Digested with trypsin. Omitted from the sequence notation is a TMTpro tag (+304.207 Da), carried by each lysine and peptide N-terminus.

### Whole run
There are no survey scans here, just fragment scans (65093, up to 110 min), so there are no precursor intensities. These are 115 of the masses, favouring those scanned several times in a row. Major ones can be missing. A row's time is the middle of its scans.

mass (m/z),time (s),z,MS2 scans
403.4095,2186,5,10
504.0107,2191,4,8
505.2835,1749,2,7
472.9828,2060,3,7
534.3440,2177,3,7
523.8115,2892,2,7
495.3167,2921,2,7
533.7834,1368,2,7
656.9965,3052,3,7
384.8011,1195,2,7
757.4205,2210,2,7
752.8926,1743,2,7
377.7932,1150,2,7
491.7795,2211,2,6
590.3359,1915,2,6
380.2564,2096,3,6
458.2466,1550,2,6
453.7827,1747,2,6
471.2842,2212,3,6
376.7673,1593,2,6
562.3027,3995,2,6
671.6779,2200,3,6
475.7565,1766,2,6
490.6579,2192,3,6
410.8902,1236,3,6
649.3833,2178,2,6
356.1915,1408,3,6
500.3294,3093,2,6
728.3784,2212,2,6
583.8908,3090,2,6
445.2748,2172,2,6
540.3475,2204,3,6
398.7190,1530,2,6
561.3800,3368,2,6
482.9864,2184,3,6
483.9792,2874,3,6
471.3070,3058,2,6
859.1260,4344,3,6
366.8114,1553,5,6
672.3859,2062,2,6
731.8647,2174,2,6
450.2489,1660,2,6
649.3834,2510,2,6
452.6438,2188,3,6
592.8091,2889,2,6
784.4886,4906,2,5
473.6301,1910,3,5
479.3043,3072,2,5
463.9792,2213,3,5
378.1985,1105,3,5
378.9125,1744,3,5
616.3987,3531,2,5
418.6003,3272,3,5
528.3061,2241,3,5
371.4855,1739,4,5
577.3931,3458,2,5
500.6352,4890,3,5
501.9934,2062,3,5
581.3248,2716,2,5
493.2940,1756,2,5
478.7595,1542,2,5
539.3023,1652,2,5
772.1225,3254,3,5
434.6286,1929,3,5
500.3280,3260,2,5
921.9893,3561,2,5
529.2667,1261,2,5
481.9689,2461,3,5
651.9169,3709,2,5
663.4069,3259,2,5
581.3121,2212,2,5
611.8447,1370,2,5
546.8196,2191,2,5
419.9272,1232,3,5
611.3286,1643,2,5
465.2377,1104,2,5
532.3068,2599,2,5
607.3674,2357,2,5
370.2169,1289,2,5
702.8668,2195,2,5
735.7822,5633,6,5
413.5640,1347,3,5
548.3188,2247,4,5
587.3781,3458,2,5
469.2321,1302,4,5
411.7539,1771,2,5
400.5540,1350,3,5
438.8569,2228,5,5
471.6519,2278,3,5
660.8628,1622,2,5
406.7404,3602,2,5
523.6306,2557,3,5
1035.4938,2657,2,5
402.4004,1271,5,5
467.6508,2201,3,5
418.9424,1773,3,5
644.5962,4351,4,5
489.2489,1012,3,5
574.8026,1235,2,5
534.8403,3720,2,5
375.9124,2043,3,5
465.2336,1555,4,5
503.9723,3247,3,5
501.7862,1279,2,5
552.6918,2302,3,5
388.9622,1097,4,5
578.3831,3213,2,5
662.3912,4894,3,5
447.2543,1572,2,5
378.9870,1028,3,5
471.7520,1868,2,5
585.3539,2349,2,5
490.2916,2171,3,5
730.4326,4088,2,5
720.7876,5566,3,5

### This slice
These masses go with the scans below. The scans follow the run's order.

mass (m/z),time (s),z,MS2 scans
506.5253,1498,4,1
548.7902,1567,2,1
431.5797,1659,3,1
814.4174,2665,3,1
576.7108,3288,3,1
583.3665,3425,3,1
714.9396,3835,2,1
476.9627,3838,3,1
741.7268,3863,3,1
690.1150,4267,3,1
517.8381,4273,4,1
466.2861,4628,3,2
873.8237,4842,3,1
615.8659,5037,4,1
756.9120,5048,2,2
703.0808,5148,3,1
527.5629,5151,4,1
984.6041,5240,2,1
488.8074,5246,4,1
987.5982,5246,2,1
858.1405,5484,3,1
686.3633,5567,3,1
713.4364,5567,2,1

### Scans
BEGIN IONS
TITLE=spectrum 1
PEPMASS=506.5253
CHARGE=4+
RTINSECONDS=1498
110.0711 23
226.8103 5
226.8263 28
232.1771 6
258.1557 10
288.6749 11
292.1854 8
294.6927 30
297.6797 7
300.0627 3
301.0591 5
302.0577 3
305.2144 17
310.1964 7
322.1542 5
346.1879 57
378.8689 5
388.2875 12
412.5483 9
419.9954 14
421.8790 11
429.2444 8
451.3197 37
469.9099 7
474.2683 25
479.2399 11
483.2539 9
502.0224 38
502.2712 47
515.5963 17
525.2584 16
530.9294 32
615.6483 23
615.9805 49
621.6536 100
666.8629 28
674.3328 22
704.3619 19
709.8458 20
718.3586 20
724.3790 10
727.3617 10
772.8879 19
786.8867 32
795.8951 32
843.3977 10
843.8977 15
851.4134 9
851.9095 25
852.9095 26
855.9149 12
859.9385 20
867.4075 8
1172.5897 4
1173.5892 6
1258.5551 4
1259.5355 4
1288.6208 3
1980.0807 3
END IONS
Peak annotations:
346.1879 → b3++
502.2712 → precursor-NH3++++
502.0224 → precursor-H2O++++
451.3197 → y1
786.8867 → b11++
294.6927 → y2++
666.8629 → y9++
110.0711 → imm. H
718.3586 → b10++
709.8458 → b10-NH3++
772.8879 → y11-H2O++
305.2144 → intact tag
288.6749 → b2++
479.2399 → b10+++
421.8790 → b8+++
724.3790 → y10++
483.2539 → y10+++
378.8689 → b7+++
Likeliest peptide: RDDASREETAHK [probable]

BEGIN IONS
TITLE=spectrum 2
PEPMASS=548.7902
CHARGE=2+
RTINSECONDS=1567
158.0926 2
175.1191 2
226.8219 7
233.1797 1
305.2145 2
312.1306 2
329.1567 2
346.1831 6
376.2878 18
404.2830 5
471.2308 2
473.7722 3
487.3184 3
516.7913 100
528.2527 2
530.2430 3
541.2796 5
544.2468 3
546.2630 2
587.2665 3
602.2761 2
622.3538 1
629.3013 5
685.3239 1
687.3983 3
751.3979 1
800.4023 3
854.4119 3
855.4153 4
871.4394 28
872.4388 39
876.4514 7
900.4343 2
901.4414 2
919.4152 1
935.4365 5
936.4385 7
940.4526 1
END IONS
Peak annotations:
516.7913 → precursor-CH4SO++
376.2878 → a1
346.1831 → y3
629.3013 → y6-CH4SO
404.2830 → b1
687.3983 → b4-CH4SO
487.3184 → b2-CH4SO
546.2630 → y5
158.0926 → y1-NH3
528.2527 → y5-H2O
305.2145 → intact tag
329.1567 → y3-NH3
175.1191 → y1
751.3979 → b4
622.3538 → b3
Likeliest peptide: VM(+15.99)AENGR [probable]

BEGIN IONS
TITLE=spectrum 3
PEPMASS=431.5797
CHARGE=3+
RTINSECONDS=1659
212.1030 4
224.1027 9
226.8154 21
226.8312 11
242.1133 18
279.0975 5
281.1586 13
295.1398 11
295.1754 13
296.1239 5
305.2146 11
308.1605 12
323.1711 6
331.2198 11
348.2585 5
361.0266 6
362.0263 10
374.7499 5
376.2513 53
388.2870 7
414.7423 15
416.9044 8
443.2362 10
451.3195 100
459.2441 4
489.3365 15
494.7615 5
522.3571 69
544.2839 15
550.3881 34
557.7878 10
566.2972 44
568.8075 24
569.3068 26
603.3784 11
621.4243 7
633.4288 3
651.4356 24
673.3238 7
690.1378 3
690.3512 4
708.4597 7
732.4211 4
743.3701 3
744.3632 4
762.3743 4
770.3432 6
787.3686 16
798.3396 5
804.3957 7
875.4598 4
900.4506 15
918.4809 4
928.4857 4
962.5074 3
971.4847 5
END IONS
Peak annotations:
376.2513 → b1
787.3686 → y6-NH3
489.3365 → b2
900.4506 → y7-NH3
544.2839 → y4-NH3
281.1586 → y4++
305.2146 → intact tag
331.2198 → y2
603.3784 → b3
443.2362 → y3-NH3
673.3238 → y5-NH3
804.3957 → y6
348.2585 → a1
459.2441 → y7++
732.4211 → b4
690.3512 → y5
962.5074 → b6
Likeliest peptide: AINETERR [confident]

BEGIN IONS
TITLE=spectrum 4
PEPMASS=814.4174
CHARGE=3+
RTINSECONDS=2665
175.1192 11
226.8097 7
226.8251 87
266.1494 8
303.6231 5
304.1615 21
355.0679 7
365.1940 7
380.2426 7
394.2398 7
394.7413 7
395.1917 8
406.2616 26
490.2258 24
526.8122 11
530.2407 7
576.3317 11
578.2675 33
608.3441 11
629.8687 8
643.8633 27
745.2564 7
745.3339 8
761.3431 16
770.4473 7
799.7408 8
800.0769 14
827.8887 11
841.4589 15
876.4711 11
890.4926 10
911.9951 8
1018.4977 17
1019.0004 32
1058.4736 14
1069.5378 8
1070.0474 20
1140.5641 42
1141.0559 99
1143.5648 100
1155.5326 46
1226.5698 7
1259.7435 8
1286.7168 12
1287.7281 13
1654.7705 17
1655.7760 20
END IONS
Peak annotations:
1155.5326 → y11
578.2675 → y11++
1019.0004 → y19++ isotope
643.8633 → b9++
406.2616 → b1
490.2258 → y4
304.1615 → y2
1655.7760 → y16 isotope
1070.0474 → b18++ isotope
1654.7705 → y16
1018.4977 → y19++
761.3431 → y7
1058.4736 → y10
1287.7281 → b9 isotope
1286.7168 → b9
608.3441 → b8++
876.4711 → b14++
526.8122 → b7++
175.1192 → y1
827.8887 → y16++
1069.5378 → b18++
911.9951 → b15++
266.1494 → int(PPA)
395.1917 → int(PPAE)
1226.5698 → y12
770.4473 → b4-NH3
394.2398 → b4++
Likeliest peptide: TPQRPPAYAPPAEAAEGEER [confident]

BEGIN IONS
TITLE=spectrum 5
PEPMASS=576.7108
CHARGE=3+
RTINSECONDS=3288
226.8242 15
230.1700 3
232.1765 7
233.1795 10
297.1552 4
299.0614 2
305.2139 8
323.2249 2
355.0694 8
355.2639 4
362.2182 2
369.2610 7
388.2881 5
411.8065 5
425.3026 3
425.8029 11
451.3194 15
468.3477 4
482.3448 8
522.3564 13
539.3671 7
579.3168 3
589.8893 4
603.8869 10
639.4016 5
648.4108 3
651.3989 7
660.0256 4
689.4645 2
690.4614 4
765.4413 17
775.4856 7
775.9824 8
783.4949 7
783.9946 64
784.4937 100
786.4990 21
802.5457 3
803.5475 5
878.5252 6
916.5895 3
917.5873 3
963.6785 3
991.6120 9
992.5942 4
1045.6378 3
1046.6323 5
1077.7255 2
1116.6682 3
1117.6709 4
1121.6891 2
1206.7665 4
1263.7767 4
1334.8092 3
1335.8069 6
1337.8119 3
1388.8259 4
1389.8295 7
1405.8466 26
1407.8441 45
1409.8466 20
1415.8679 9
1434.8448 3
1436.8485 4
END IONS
Peak annotations:
765.4413 → y4
451.3194 → y1
522.3564 → y2
425.8029 → b2++
603.8869 → b5++
991.6120 → y6
482.3448 → b3++
305.2139 → intact tag
651.3989 → y3
369.2610 → b1++
539.3671 → b4++
878.5252 → y5
639.4016 → b6++
1206.7665 → b5
963.6785 → b3
1077.7255 → b4
Likeliest peptide: KLLNEAK [confident]

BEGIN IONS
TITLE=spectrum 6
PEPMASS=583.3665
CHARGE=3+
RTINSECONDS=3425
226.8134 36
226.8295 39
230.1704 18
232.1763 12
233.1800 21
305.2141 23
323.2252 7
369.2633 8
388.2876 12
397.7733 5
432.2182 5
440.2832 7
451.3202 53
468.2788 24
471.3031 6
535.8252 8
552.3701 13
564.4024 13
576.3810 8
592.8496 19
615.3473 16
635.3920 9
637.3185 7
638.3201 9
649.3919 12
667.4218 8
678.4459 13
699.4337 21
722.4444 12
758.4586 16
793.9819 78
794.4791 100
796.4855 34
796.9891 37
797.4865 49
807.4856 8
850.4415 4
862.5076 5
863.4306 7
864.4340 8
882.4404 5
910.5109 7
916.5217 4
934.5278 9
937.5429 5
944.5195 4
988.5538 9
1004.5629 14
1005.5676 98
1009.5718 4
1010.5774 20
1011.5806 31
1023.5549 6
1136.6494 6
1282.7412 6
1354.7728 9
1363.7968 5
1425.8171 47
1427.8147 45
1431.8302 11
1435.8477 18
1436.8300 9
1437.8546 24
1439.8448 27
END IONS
Peak annotations:
451.3202 → y1
1011.5806 → y6
305.2141 → intact tag
592.8496 → b5++
564.4024 → y2
678.4459 → y3
649.3919 → b6++
369.2633 → b1++
535.8252 → b4++
807.4856 → y4
471.3031 → b3++
397.7733 → b2++
Likeliest peptide: KGFENLK [confident]

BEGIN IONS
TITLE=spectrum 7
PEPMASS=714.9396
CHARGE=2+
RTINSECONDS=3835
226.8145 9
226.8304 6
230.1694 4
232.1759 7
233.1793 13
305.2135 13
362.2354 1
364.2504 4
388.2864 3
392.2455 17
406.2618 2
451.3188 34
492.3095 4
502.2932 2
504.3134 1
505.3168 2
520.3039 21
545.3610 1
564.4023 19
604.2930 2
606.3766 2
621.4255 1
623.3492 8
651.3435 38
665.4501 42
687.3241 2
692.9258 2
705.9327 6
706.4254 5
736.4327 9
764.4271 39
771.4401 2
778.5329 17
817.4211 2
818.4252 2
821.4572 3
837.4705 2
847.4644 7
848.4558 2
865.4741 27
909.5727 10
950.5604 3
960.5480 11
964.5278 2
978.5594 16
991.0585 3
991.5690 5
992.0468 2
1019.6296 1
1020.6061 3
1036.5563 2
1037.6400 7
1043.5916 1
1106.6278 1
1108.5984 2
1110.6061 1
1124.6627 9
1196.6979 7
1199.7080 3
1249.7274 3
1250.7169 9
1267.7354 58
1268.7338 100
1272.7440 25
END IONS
Peak annotations:
665.4501 → y3
764.4271 → b4
651.3435 → b3
451.3188 → y1
865.4741 → b5
520.3039 → b2
564.4023 → y2
778.5329 → y4
392.2455 → b1
978.5594 → b6
305.2135 → intact tag
960.5480 → b6-H2O
909.5727 → y5
736.4327 → a4
623.3492 → a3
1037.6400 → y6
847.4644 → b5-H2O
705.9327 → precursor-H2O++
706.4254 → precursor-NH3++
492.3095 → a2
364.2504 → a1
950.5604 → a6
1020.6061 → y6-NH3
502.2932 → b2-H2O
848.4558 → b5-NH3
1019.6296 → y6-H2O
Likeliest peptide: SQMITLK [confident]

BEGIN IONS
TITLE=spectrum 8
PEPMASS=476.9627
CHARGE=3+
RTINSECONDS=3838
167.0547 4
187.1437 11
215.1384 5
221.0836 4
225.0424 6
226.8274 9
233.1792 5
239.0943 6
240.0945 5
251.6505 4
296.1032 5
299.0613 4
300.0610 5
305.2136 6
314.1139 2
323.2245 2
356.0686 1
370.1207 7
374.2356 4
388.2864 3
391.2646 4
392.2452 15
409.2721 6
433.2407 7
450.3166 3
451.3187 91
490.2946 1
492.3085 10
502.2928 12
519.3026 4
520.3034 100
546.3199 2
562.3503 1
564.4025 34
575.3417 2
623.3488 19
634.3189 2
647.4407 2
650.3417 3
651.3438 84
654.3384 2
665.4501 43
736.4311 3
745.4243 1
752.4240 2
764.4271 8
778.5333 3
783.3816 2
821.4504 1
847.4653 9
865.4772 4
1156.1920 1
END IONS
Same neutral mass as scan 7, at another charge and at about the same time. The peaks in common include scan 7's b2, b3, b4, b5, y1, y2, y3 and y4.
Peak annotations:
520.3034 → b2
451.3187 → y1
651.3438 → b3
665.4501 → y3
564.4025 → y2
623.3488 → a3
392.2452 → b1
502.2928 → b2-H2O
187.1437 → int(IT-CO)
492.3085 → a2
847.4653 → b5-H2O
764.4271 → b4
305.2136 → intact tag
215.1384 → int(IT)
865.4772 → b5
778.5333 → y4
736.4311 → a4
634.3189 → b3-NH3
647.4407 → y3-H2O
Likeliest peptide: SQMITLK [confident]

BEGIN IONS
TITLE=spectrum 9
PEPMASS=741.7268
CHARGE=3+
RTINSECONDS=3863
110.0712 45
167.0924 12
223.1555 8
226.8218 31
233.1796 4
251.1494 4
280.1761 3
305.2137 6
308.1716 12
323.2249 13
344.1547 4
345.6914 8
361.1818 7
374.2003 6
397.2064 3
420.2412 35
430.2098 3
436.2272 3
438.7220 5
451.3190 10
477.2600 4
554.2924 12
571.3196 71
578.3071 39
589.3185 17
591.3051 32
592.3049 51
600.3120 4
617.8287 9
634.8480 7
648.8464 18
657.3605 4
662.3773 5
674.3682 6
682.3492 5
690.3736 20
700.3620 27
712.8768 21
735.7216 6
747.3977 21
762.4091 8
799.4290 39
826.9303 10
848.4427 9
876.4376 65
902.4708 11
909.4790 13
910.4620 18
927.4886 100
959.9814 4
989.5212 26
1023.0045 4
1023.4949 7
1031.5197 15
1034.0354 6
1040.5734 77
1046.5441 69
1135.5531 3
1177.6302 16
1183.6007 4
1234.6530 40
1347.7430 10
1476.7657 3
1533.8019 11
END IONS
Peak annotations:
927.4886 → y8
1040.5734 → y9
571.3196 → y5
1046.5441 → b8
876.4376 → b6
592.3049 → b9++
110.0712 → imm. H
1234.6530 → y11
799.4290 → y7
420.2412 → b1
591.3051 → b3
700.3620 → y6
989.5212 → b7
747.3977 → b5
712.8768 → b11++
690.3736 → b4
910.4620 → y8-NH3
648.8464 → b10++
589.3185 → y10++
1177.6302 → y10
909.4790 → y8-H2O
308.1716 → int(IGH)
554.2924 → y5-NH3
902.4708 → y17++
1533.8019 → y14
826.9303 → b13++
1347.7430 → y12
617.8287 → y11++
848.4427 → a6
762.4091 → b12++
223.1555 → int(HI-CO)
361.1818 → y3
735.7216 → precursor-H2O+++
674.3682 → y12++
305.2137 → intact tag
662.3773 → a4
682.3492 → y6-H2O
251.1494 → int(HI)
1183.6007 → b9
477.2600 → b2
344.1547 → y3-NH3
436.2272 → int(GHIQ)
397.2064 → int(EPLG)
Likeliest peptide: N(+0.98)GNVGEIGHIQVEPLGER [confident]

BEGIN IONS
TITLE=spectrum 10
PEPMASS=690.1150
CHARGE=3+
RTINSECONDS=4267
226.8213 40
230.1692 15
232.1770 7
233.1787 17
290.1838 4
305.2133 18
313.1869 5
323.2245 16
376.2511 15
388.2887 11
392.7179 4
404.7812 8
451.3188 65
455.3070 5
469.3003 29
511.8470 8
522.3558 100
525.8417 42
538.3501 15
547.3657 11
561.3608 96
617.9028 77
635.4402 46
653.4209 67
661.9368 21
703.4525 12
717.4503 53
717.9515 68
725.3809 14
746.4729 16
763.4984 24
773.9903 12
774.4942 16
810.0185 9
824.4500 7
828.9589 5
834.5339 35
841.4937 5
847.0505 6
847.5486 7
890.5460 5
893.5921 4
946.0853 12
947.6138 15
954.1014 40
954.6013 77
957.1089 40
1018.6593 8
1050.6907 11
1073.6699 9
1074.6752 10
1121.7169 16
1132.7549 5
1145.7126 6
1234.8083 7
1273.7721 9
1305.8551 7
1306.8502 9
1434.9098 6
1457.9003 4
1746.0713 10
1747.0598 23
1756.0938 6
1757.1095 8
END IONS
Peak annotations:
522.3558 → y2
561.3608 → b5++
617.9028 → b6++
717.9515 → b8++ isotope
653.4209 → b7++
451.3188 → y1
717.4503 → b8++
635.4402 → y3
525.8417 → b4++
834.5339 → y5
469.3003 → b3++
763.4984 → y4
305.2133 → intact tag
746.4729 → y4-NH3
774.4942 → b9++ isotope
1121.7169 → b5
376.2511 → b1
947.6138 → y6
773.9903 → b9++
1018.6593 → y7
404.7812 → b2++
1234.8083 → b6
847.5486 → y10++ isotope
847.0505 → y10++
313.1869 → int(LAQ)
Likeliest peptide: AKELALAQIAK [confident]

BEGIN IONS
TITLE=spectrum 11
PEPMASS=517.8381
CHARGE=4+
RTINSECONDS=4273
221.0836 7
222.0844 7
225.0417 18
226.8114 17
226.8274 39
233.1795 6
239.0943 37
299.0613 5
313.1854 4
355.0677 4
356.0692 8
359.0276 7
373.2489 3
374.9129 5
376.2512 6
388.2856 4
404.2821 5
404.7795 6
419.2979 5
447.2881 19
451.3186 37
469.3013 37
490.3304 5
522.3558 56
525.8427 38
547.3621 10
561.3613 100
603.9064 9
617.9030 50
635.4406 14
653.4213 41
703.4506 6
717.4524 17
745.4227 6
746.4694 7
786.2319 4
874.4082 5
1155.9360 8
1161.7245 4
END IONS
The same neutral mass as scan 10, in a different charge state and at about the same time. Shared peaks include that scan's b4++, b5++, b6++, b7++, b8++, y1, y2 and y3.
Peak annotations:
561.3613 → b5++
522.3558 → y2
617.9030 → b6++
653.4213 → b7++
525.8427 → b4++
469.3013 → b3++
451.3186 → y1
717.4524 → b8++
635.4406 → y3
746.4694 → y4-NH3
376.2512 → b1
404.7795 → b2++
313.1854 → int(LAQ)
Likeliest peptide: AKELALAQIAK [confident]

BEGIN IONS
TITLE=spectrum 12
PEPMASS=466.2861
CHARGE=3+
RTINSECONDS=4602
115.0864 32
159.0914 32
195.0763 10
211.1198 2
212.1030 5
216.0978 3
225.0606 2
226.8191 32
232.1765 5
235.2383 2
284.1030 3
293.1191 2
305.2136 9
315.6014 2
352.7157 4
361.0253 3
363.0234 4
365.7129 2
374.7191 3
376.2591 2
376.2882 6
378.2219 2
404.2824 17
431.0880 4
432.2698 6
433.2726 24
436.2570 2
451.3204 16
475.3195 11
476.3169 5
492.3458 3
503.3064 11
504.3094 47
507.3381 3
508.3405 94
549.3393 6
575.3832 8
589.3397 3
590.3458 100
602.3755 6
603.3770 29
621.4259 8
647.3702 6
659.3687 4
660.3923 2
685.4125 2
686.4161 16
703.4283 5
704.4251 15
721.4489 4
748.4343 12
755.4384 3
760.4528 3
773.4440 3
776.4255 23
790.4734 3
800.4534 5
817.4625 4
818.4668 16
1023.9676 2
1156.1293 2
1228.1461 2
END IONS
Peak annotations:
590.3458 → b3
508.3405 → y2
159.0914 → imm. W
776.4255 → b4
404.2824 → b1
451.3204 → y1
748.4343 → a4
475.3195 → b2
305.2136 → intact tag
621.4259 → y3
376.2882 → a1
790.4734 → y4-NH3
Likeliest peptide: VADWLGK [confident]

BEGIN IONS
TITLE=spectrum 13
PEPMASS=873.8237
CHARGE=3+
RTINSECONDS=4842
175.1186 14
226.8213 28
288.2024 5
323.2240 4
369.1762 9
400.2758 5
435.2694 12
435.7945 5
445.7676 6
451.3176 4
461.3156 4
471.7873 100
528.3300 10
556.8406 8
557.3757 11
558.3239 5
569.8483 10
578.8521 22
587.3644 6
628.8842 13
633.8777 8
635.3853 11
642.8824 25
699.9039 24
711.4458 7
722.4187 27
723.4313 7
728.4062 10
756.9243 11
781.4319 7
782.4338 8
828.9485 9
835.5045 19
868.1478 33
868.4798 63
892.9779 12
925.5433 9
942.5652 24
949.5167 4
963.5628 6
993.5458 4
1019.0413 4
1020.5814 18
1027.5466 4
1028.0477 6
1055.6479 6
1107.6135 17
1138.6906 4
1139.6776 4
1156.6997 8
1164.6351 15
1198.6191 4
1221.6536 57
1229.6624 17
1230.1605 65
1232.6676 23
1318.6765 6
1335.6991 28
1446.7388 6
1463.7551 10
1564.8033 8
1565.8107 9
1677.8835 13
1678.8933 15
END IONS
Peak annotations:
471.7873 → b6++
868.4798 → precursor-NH3+++ isotope
1221.6536 → y12
868.1478 → precursor-NH3+++
1335.6991 → y13
722.4187 → y6
642.8824 → b9++
942.5652 → b6
699.9039 → b10++
578.8521 → b8++
835.5045 → y7
1020.5814 → y9
1107.6135 → y10
1164.6351 → y11
1678.8933 → y16 isotope
175.1186 → y1
1677.8835 → y16
892.9779 → b15++
435.2694 → y3
557.3757 → b2-NH3
635.3853 → y5
756.9243 → b12++
1463.7551 → y14
569.8483 → b8-H2O++
528.3300 → b7++
369.1762 → int(PGVD)
925.5433 → b6-NH3
828.9485 → b14++
1565.8107 → y15 isotope
1156.6997 → b8
633.8777 → b9-H2O++
1564.8033 → y15
711.4458 → b4-NH3
1028.0477 → b18-NH3++
963.5628 → y8
1446.7388 → y14-NH3
1318.6765 → y13-NH3
1055.6479 → b7
288.2024 → y2
949.5167 → b16++
461.3156 → b1
1027.5466 → b18-H2O++
1139.6776 → b8-NH3
1138.6906 → b8-H2O
Likeliest peptide: RLPGVDITQNGGSGQLSSIFIR [confident]

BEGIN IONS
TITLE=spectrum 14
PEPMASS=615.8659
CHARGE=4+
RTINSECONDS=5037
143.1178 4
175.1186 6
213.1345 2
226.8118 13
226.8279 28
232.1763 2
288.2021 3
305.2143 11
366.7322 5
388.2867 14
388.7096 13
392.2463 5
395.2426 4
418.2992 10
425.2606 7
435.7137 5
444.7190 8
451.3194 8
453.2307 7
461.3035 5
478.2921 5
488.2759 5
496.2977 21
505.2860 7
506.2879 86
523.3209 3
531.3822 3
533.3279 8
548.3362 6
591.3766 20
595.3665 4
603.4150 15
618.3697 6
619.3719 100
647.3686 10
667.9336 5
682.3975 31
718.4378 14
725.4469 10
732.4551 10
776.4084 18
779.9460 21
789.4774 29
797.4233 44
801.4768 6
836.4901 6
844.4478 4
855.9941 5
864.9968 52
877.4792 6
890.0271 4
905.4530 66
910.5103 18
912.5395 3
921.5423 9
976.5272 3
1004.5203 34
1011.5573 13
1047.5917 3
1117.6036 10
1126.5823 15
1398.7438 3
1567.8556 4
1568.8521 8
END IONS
Peak annotations:
619.3719 → b3
506.2879 → b2
864.9968 → y13++
797.4233 → y7
682.3975 → y6
789.4774 → b5
496.2977 → y4
779.9460 → y11++
591.3766 → a3
910.5103 → y8
603.4150 → int(GIK)
1126.5823 → y10
718.4378 → int(GIKD)
1011.5573 → y9
305.2143 → intact tag
725.4469 → b8++
732.4551 → b4
921.5423 → y14++
425.2606 → y3
548.3362 → int(KD)
836.4901 → y12++
175.1186 → y1
855.9941 → y13-H2O++
667.9336 → b7++
488.2759 → b2-H2O
392.2463 → b1
478.2921 → a2
890.0271 → b11++
595.3665 → y5
912.5395 → y14-H2O++
288.2021 → y2
213.1345 → y3++
Likeliest peptide: SNIIGIKDTIDSVAHLR [confident]

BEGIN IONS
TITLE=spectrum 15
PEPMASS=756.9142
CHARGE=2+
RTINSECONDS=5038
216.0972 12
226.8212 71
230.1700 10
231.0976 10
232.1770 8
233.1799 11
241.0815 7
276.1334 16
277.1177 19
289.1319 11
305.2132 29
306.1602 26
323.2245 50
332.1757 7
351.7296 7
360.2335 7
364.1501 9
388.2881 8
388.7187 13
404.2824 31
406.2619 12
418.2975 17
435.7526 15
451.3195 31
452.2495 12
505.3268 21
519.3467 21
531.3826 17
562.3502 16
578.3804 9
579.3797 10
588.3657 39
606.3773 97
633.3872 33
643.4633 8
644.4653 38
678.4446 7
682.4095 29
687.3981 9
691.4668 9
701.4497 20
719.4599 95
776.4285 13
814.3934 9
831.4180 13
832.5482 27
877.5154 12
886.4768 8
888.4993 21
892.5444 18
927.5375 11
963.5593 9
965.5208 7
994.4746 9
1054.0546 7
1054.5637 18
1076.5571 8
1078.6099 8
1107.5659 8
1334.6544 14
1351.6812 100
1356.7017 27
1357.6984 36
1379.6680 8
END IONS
Peak annotations:
305.2132 → intact tag
682.4095 → b3
306.1602 → y2
519.3467 → b2
892.5444 → b5
831.4180 → y6
406.2619 → b1
289.1319 → y2-NH3
814.3934 → y6-NH3
994.4746 → y7
1107.5659 → y8
Likeliest peptide: TLYPIWEMR [probable]

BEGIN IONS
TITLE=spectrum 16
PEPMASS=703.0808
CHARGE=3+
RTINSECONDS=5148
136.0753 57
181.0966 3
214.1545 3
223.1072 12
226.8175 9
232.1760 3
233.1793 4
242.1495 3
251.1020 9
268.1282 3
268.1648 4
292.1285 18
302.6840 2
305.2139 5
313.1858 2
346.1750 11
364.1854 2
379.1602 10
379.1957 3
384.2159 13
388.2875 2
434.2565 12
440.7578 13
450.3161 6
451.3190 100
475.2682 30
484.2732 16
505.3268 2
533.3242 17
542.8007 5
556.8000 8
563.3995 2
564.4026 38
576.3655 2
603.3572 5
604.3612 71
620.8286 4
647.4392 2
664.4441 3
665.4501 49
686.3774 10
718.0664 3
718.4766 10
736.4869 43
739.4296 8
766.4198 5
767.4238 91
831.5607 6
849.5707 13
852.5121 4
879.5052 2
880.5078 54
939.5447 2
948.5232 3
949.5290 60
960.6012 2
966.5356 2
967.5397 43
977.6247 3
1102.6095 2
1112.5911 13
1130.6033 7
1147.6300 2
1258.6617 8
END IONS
Peak annotations:
451.3190 → y1
767.4238 → b4
604.3612 → b3
949.5290 → b6-H2O
136.0753 → imm. Y
880.5078 → b5
665.4501 → y3
967.5397 → b6
736.4869 → y4
564.4026 → y2
292.1285 → int(YQ)
533.3242 → b2
1112.5911 → b7-H2O
849.5707 → y5
434.2565 → b1
223.1072 → int(SY-CO)
346.1750 → int(YLS-H2O)
379.1602 → int(SYQ)
718.4766 → y4-H2O
251.1020 → int(SY)
1258.6617 → b8
739.4296 → a4
1130.6033 → b7
831.5607 → y5-H2O
305.2139 → intact tag
852.5121 → a5
242.1495 → int(QL)
977.6247 → y6
214.1545 → int(QL-CO)
576.3655 → a3
1102.6095 → a7
960.6012 → y6-NH3
939.5447 → a6
364.1854 → int(YLS)
313.1858 → int(QLA)
505.3268 → a2
647.4392 → y3-H2O
Likeliest peptide: EVAYLSYQLATIK [confident]

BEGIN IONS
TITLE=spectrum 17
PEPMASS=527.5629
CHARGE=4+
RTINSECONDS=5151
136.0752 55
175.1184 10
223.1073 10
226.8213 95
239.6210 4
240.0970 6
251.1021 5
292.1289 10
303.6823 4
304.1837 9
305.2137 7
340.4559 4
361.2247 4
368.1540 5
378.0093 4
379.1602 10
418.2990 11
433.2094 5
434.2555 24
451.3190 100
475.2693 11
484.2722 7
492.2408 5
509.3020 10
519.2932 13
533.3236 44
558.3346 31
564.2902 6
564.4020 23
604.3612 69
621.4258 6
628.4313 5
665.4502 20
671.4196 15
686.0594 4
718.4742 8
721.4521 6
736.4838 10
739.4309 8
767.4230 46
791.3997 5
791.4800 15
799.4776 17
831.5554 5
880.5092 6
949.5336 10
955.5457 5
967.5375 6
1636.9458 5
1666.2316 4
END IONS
Same neutral mass as scan 16, in a different charge state and at about the same time. Recurring here: that scan's b3, b4, b5, b6, y1, y2, y3 and y4.
Peak annotations:
451.3190 → y1
604.3612 → b3
136.0752 → imm. Y
767.4230 → b4
533.3236 → b2
434.2555 → b1
564.4020 → y2
665.4502 → y3
949.5336 → b6-H2O
292.1289 → int(YQ)
223.1073 → int(SY-CO)
379.1602 → int(SYQ)
736.4838 → y4
718.4742 → y4-H2O
739.4309 → a4
305.2137 → intact tag
967.5375 → b6
880.5092 → b5
251.1021 → int(SY)
492.2408 → int(LSYQ)
831.5554 → y5-H2O
Likeliest peptide: EVAYLSYQLATIK [confident]

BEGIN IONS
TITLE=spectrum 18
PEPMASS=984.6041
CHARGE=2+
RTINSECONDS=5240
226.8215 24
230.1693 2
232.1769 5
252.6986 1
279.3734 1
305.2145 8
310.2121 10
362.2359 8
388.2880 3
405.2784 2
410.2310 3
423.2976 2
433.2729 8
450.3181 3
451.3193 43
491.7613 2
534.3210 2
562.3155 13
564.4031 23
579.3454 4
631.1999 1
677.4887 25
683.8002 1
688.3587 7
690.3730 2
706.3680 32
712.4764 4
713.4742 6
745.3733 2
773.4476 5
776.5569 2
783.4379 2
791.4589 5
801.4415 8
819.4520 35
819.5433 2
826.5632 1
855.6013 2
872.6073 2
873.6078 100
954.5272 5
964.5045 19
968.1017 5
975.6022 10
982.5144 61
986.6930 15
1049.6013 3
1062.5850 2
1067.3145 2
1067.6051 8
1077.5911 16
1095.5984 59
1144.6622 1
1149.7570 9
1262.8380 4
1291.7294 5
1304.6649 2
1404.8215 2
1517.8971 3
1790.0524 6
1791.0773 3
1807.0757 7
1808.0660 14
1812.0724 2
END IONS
Peak annotations: -
Likeliest peptide: no reliable match

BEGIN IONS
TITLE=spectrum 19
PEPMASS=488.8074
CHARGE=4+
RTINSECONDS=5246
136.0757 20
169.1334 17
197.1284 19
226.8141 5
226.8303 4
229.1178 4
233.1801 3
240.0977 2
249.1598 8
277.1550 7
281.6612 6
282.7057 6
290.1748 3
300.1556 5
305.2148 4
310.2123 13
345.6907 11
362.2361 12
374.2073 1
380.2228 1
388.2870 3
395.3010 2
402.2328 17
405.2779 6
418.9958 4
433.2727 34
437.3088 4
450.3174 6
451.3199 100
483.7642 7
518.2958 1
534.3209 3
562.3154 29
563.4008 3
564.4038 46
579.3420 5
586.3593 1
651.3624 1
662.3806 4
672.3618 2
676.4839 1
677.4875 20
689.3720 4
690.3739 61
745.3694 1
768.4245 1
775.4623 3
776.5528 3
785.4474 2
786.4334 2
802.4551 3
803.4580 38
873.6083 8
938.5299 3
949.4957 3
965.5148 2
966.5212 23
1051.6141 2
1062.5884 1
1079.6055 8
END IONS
Peak annotations:
451.3199 → y1
690.3739 → b4
564.4038 → y2
803.4580 → b5
433.2727 → b2
562.3154 → b3
966.5212 → b6
677.4875 → y3
136.0757 → imm. Y
197.1284 → int(PV)
169.1334 → int(PV-CO)
310.2123 → int(IPV)
362.2361 → b1
873.6083 → y5
1079.6055 → b7
249.1598 → int(IY-CO)
277.1550 → int(IY)
282.7057 → y2++
405.2779 → a2
662.3806 → a4
305.2148 → intact tag
437.3088 → y5++
776.5528 → y4
534.3209 → a3
949.4957 → b6-NH3
775.4623 → a5
938.5299 → a6
786.4334 → b5-NH3
785.4474 → b5-H2O
1051.6141 → a7
672.3618 → b4-H2O
518.2958 → int(QIYI)
374.2073 → int(YIP)
1062.5884 → b7-NH3
Likeliest peptide: GAEQIYIPVLIK [confident]

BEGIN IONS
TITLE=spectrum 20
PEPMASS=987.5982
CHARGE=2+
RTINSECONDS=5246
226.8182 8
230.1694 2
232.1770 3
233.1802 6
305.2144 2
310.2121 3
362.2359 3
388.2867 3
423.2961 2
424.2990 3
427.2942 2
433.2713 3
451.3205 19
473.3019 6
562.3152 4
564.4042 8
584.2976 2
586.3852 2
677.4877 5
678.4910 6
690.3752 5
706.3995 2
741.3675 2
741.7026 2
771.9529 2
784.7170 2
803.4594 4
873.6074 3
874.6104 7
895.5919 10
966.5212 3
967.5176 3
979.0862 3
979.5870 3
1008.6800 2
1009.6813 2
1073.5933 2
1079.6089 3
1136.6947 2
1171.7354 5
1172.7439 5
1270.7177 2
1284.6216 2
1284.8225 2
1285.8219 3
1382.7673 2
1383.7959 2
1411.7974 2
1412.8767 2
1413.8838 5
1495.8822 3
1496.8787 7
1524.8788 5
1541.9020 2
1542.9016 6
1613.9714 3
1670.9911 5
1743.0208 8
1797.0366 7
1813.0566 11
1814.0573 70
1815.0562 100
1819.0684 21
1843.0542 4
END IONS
Peak annotations: -
Likeliest peptide: unidentified

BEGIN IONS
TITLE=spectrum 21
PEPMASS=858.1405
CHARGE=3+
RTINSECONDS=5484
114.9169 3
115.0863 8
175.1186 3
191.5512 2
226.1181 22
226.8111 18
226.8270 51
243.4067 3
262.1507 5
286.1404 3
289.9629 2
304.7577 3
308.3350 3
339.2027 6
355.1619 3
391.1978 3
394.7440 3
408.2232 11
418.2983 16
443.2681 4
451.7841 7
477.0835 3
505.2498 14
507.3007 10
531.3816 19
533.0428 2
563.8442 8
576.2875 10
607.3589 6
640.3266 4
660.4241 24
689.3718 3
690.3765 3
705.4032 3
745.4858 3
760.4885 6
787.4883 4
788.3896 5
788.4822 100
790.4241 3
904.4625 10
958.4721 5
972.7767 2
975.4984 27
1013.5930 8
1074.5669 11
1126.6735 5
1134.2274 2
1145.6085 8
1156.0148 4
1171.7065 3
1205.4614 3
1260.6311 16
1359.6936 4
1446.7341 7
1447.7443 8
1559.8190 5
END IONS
Peak annotations:
788.4822 → b4
975.4984 → y9
660.4241 → b3
226.1181 → int(QP)
531.3816 → b2
418.2983 → b1
1260.6311 → y12
505.2498 → y4
1074.5669 → y10
576.2875 → y5
904.4625 → y8
1145.6085 → y11
1447.7443 → y14 isotope
1013.5930 → b6
1446.7341 → y14
760.4885 → a4
339.2027 → int(PQL)
262.1507 → y2
958.4721 → y9-NH3
1559.8190 → y15
1126.6735 → b7
640.3266 → int(PQLSVD)
1359.6936 → y13
790.4241 → y7
355.1619 → int(EQP)
175.1186 → y1
689.3718 → y6
286.1404 → int(VDA)
Likeliest peptide: IIEQPQLSVDAVANTLAGWSR [confident]

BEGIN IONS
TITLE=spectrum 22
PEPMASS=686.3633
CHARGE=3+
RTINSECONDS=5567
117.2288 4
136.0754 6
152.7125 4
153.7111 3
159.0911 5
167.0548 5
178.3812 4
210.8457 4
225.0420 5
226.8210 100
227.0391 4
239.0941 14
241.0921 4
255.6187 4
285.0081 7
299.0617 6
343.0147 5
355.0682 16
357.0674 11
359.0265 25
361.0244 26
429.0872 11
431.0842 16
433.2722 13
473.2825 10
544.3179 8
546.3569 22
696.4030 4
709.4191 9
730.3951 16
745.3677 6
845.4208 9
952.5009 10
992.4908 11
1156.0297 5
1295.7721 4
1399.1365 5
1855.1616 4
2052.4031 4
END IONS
Peak annotations:
546.3569 → b2
730.3951 → y6
433.2722 → b1
992.4908 → y8
473.2825 → y4
952.5009 → b5
709.4191 → b3
845.4208 → y7
544.3179 → y5
136.0754 → imm. Y
159.0911 → imm. W
Likeliest peptide: QLYQDIFDWAGQLR [confident]

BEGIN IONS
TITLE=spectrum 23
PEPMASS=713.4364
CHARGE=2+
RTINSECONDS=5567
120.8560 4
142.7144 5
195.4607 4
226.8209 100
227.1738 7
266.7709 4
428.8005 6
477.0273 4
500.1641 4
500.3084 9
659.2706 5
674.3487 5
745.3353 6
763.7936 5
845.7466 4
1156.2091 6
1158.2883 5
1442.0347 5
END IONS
Peak annotations: -
Likeliest peptide: no reliable match

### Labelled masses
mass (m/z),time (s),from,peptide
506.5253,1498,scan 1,RDDASREETAHK
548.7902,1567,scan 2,VM(+15.99)AENGR
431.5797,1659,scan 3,AINETERR
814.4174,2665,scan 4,TPQRPPAYAPPAEAAEGEER
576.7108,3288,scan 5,KLLNEAK
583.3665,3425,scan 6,KGFENLK
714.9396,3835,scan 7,SQMITLK
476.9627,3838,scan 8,SQMITLK
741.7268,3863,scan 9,N(+0.98)GNVGEIGHIQVEPLGER
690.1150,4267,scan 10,AKELALAQIAK
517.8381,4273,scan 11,AKELALAQIAK
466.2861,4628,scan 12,VADWLGK
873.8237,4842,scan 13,RLPGVDITQNGGSGQLSSIFIR
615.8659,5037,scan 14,SNIIGIKDTIDSVAHLR
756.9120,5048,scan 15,TLYPIWEMR
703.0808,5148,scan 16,EVAYLSYQLATIK
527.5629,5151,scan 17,EVAYLSYQLATIK
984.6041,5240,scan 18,not assigned
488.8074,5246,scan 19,GAEQIYIPVLIK
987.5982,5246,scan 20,not assigned
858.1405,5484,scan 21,IIEQPQLSVDAVANTLAGWSR
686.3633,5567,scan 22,QLYQDIFDWAGQLR
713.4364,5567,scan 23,not assigned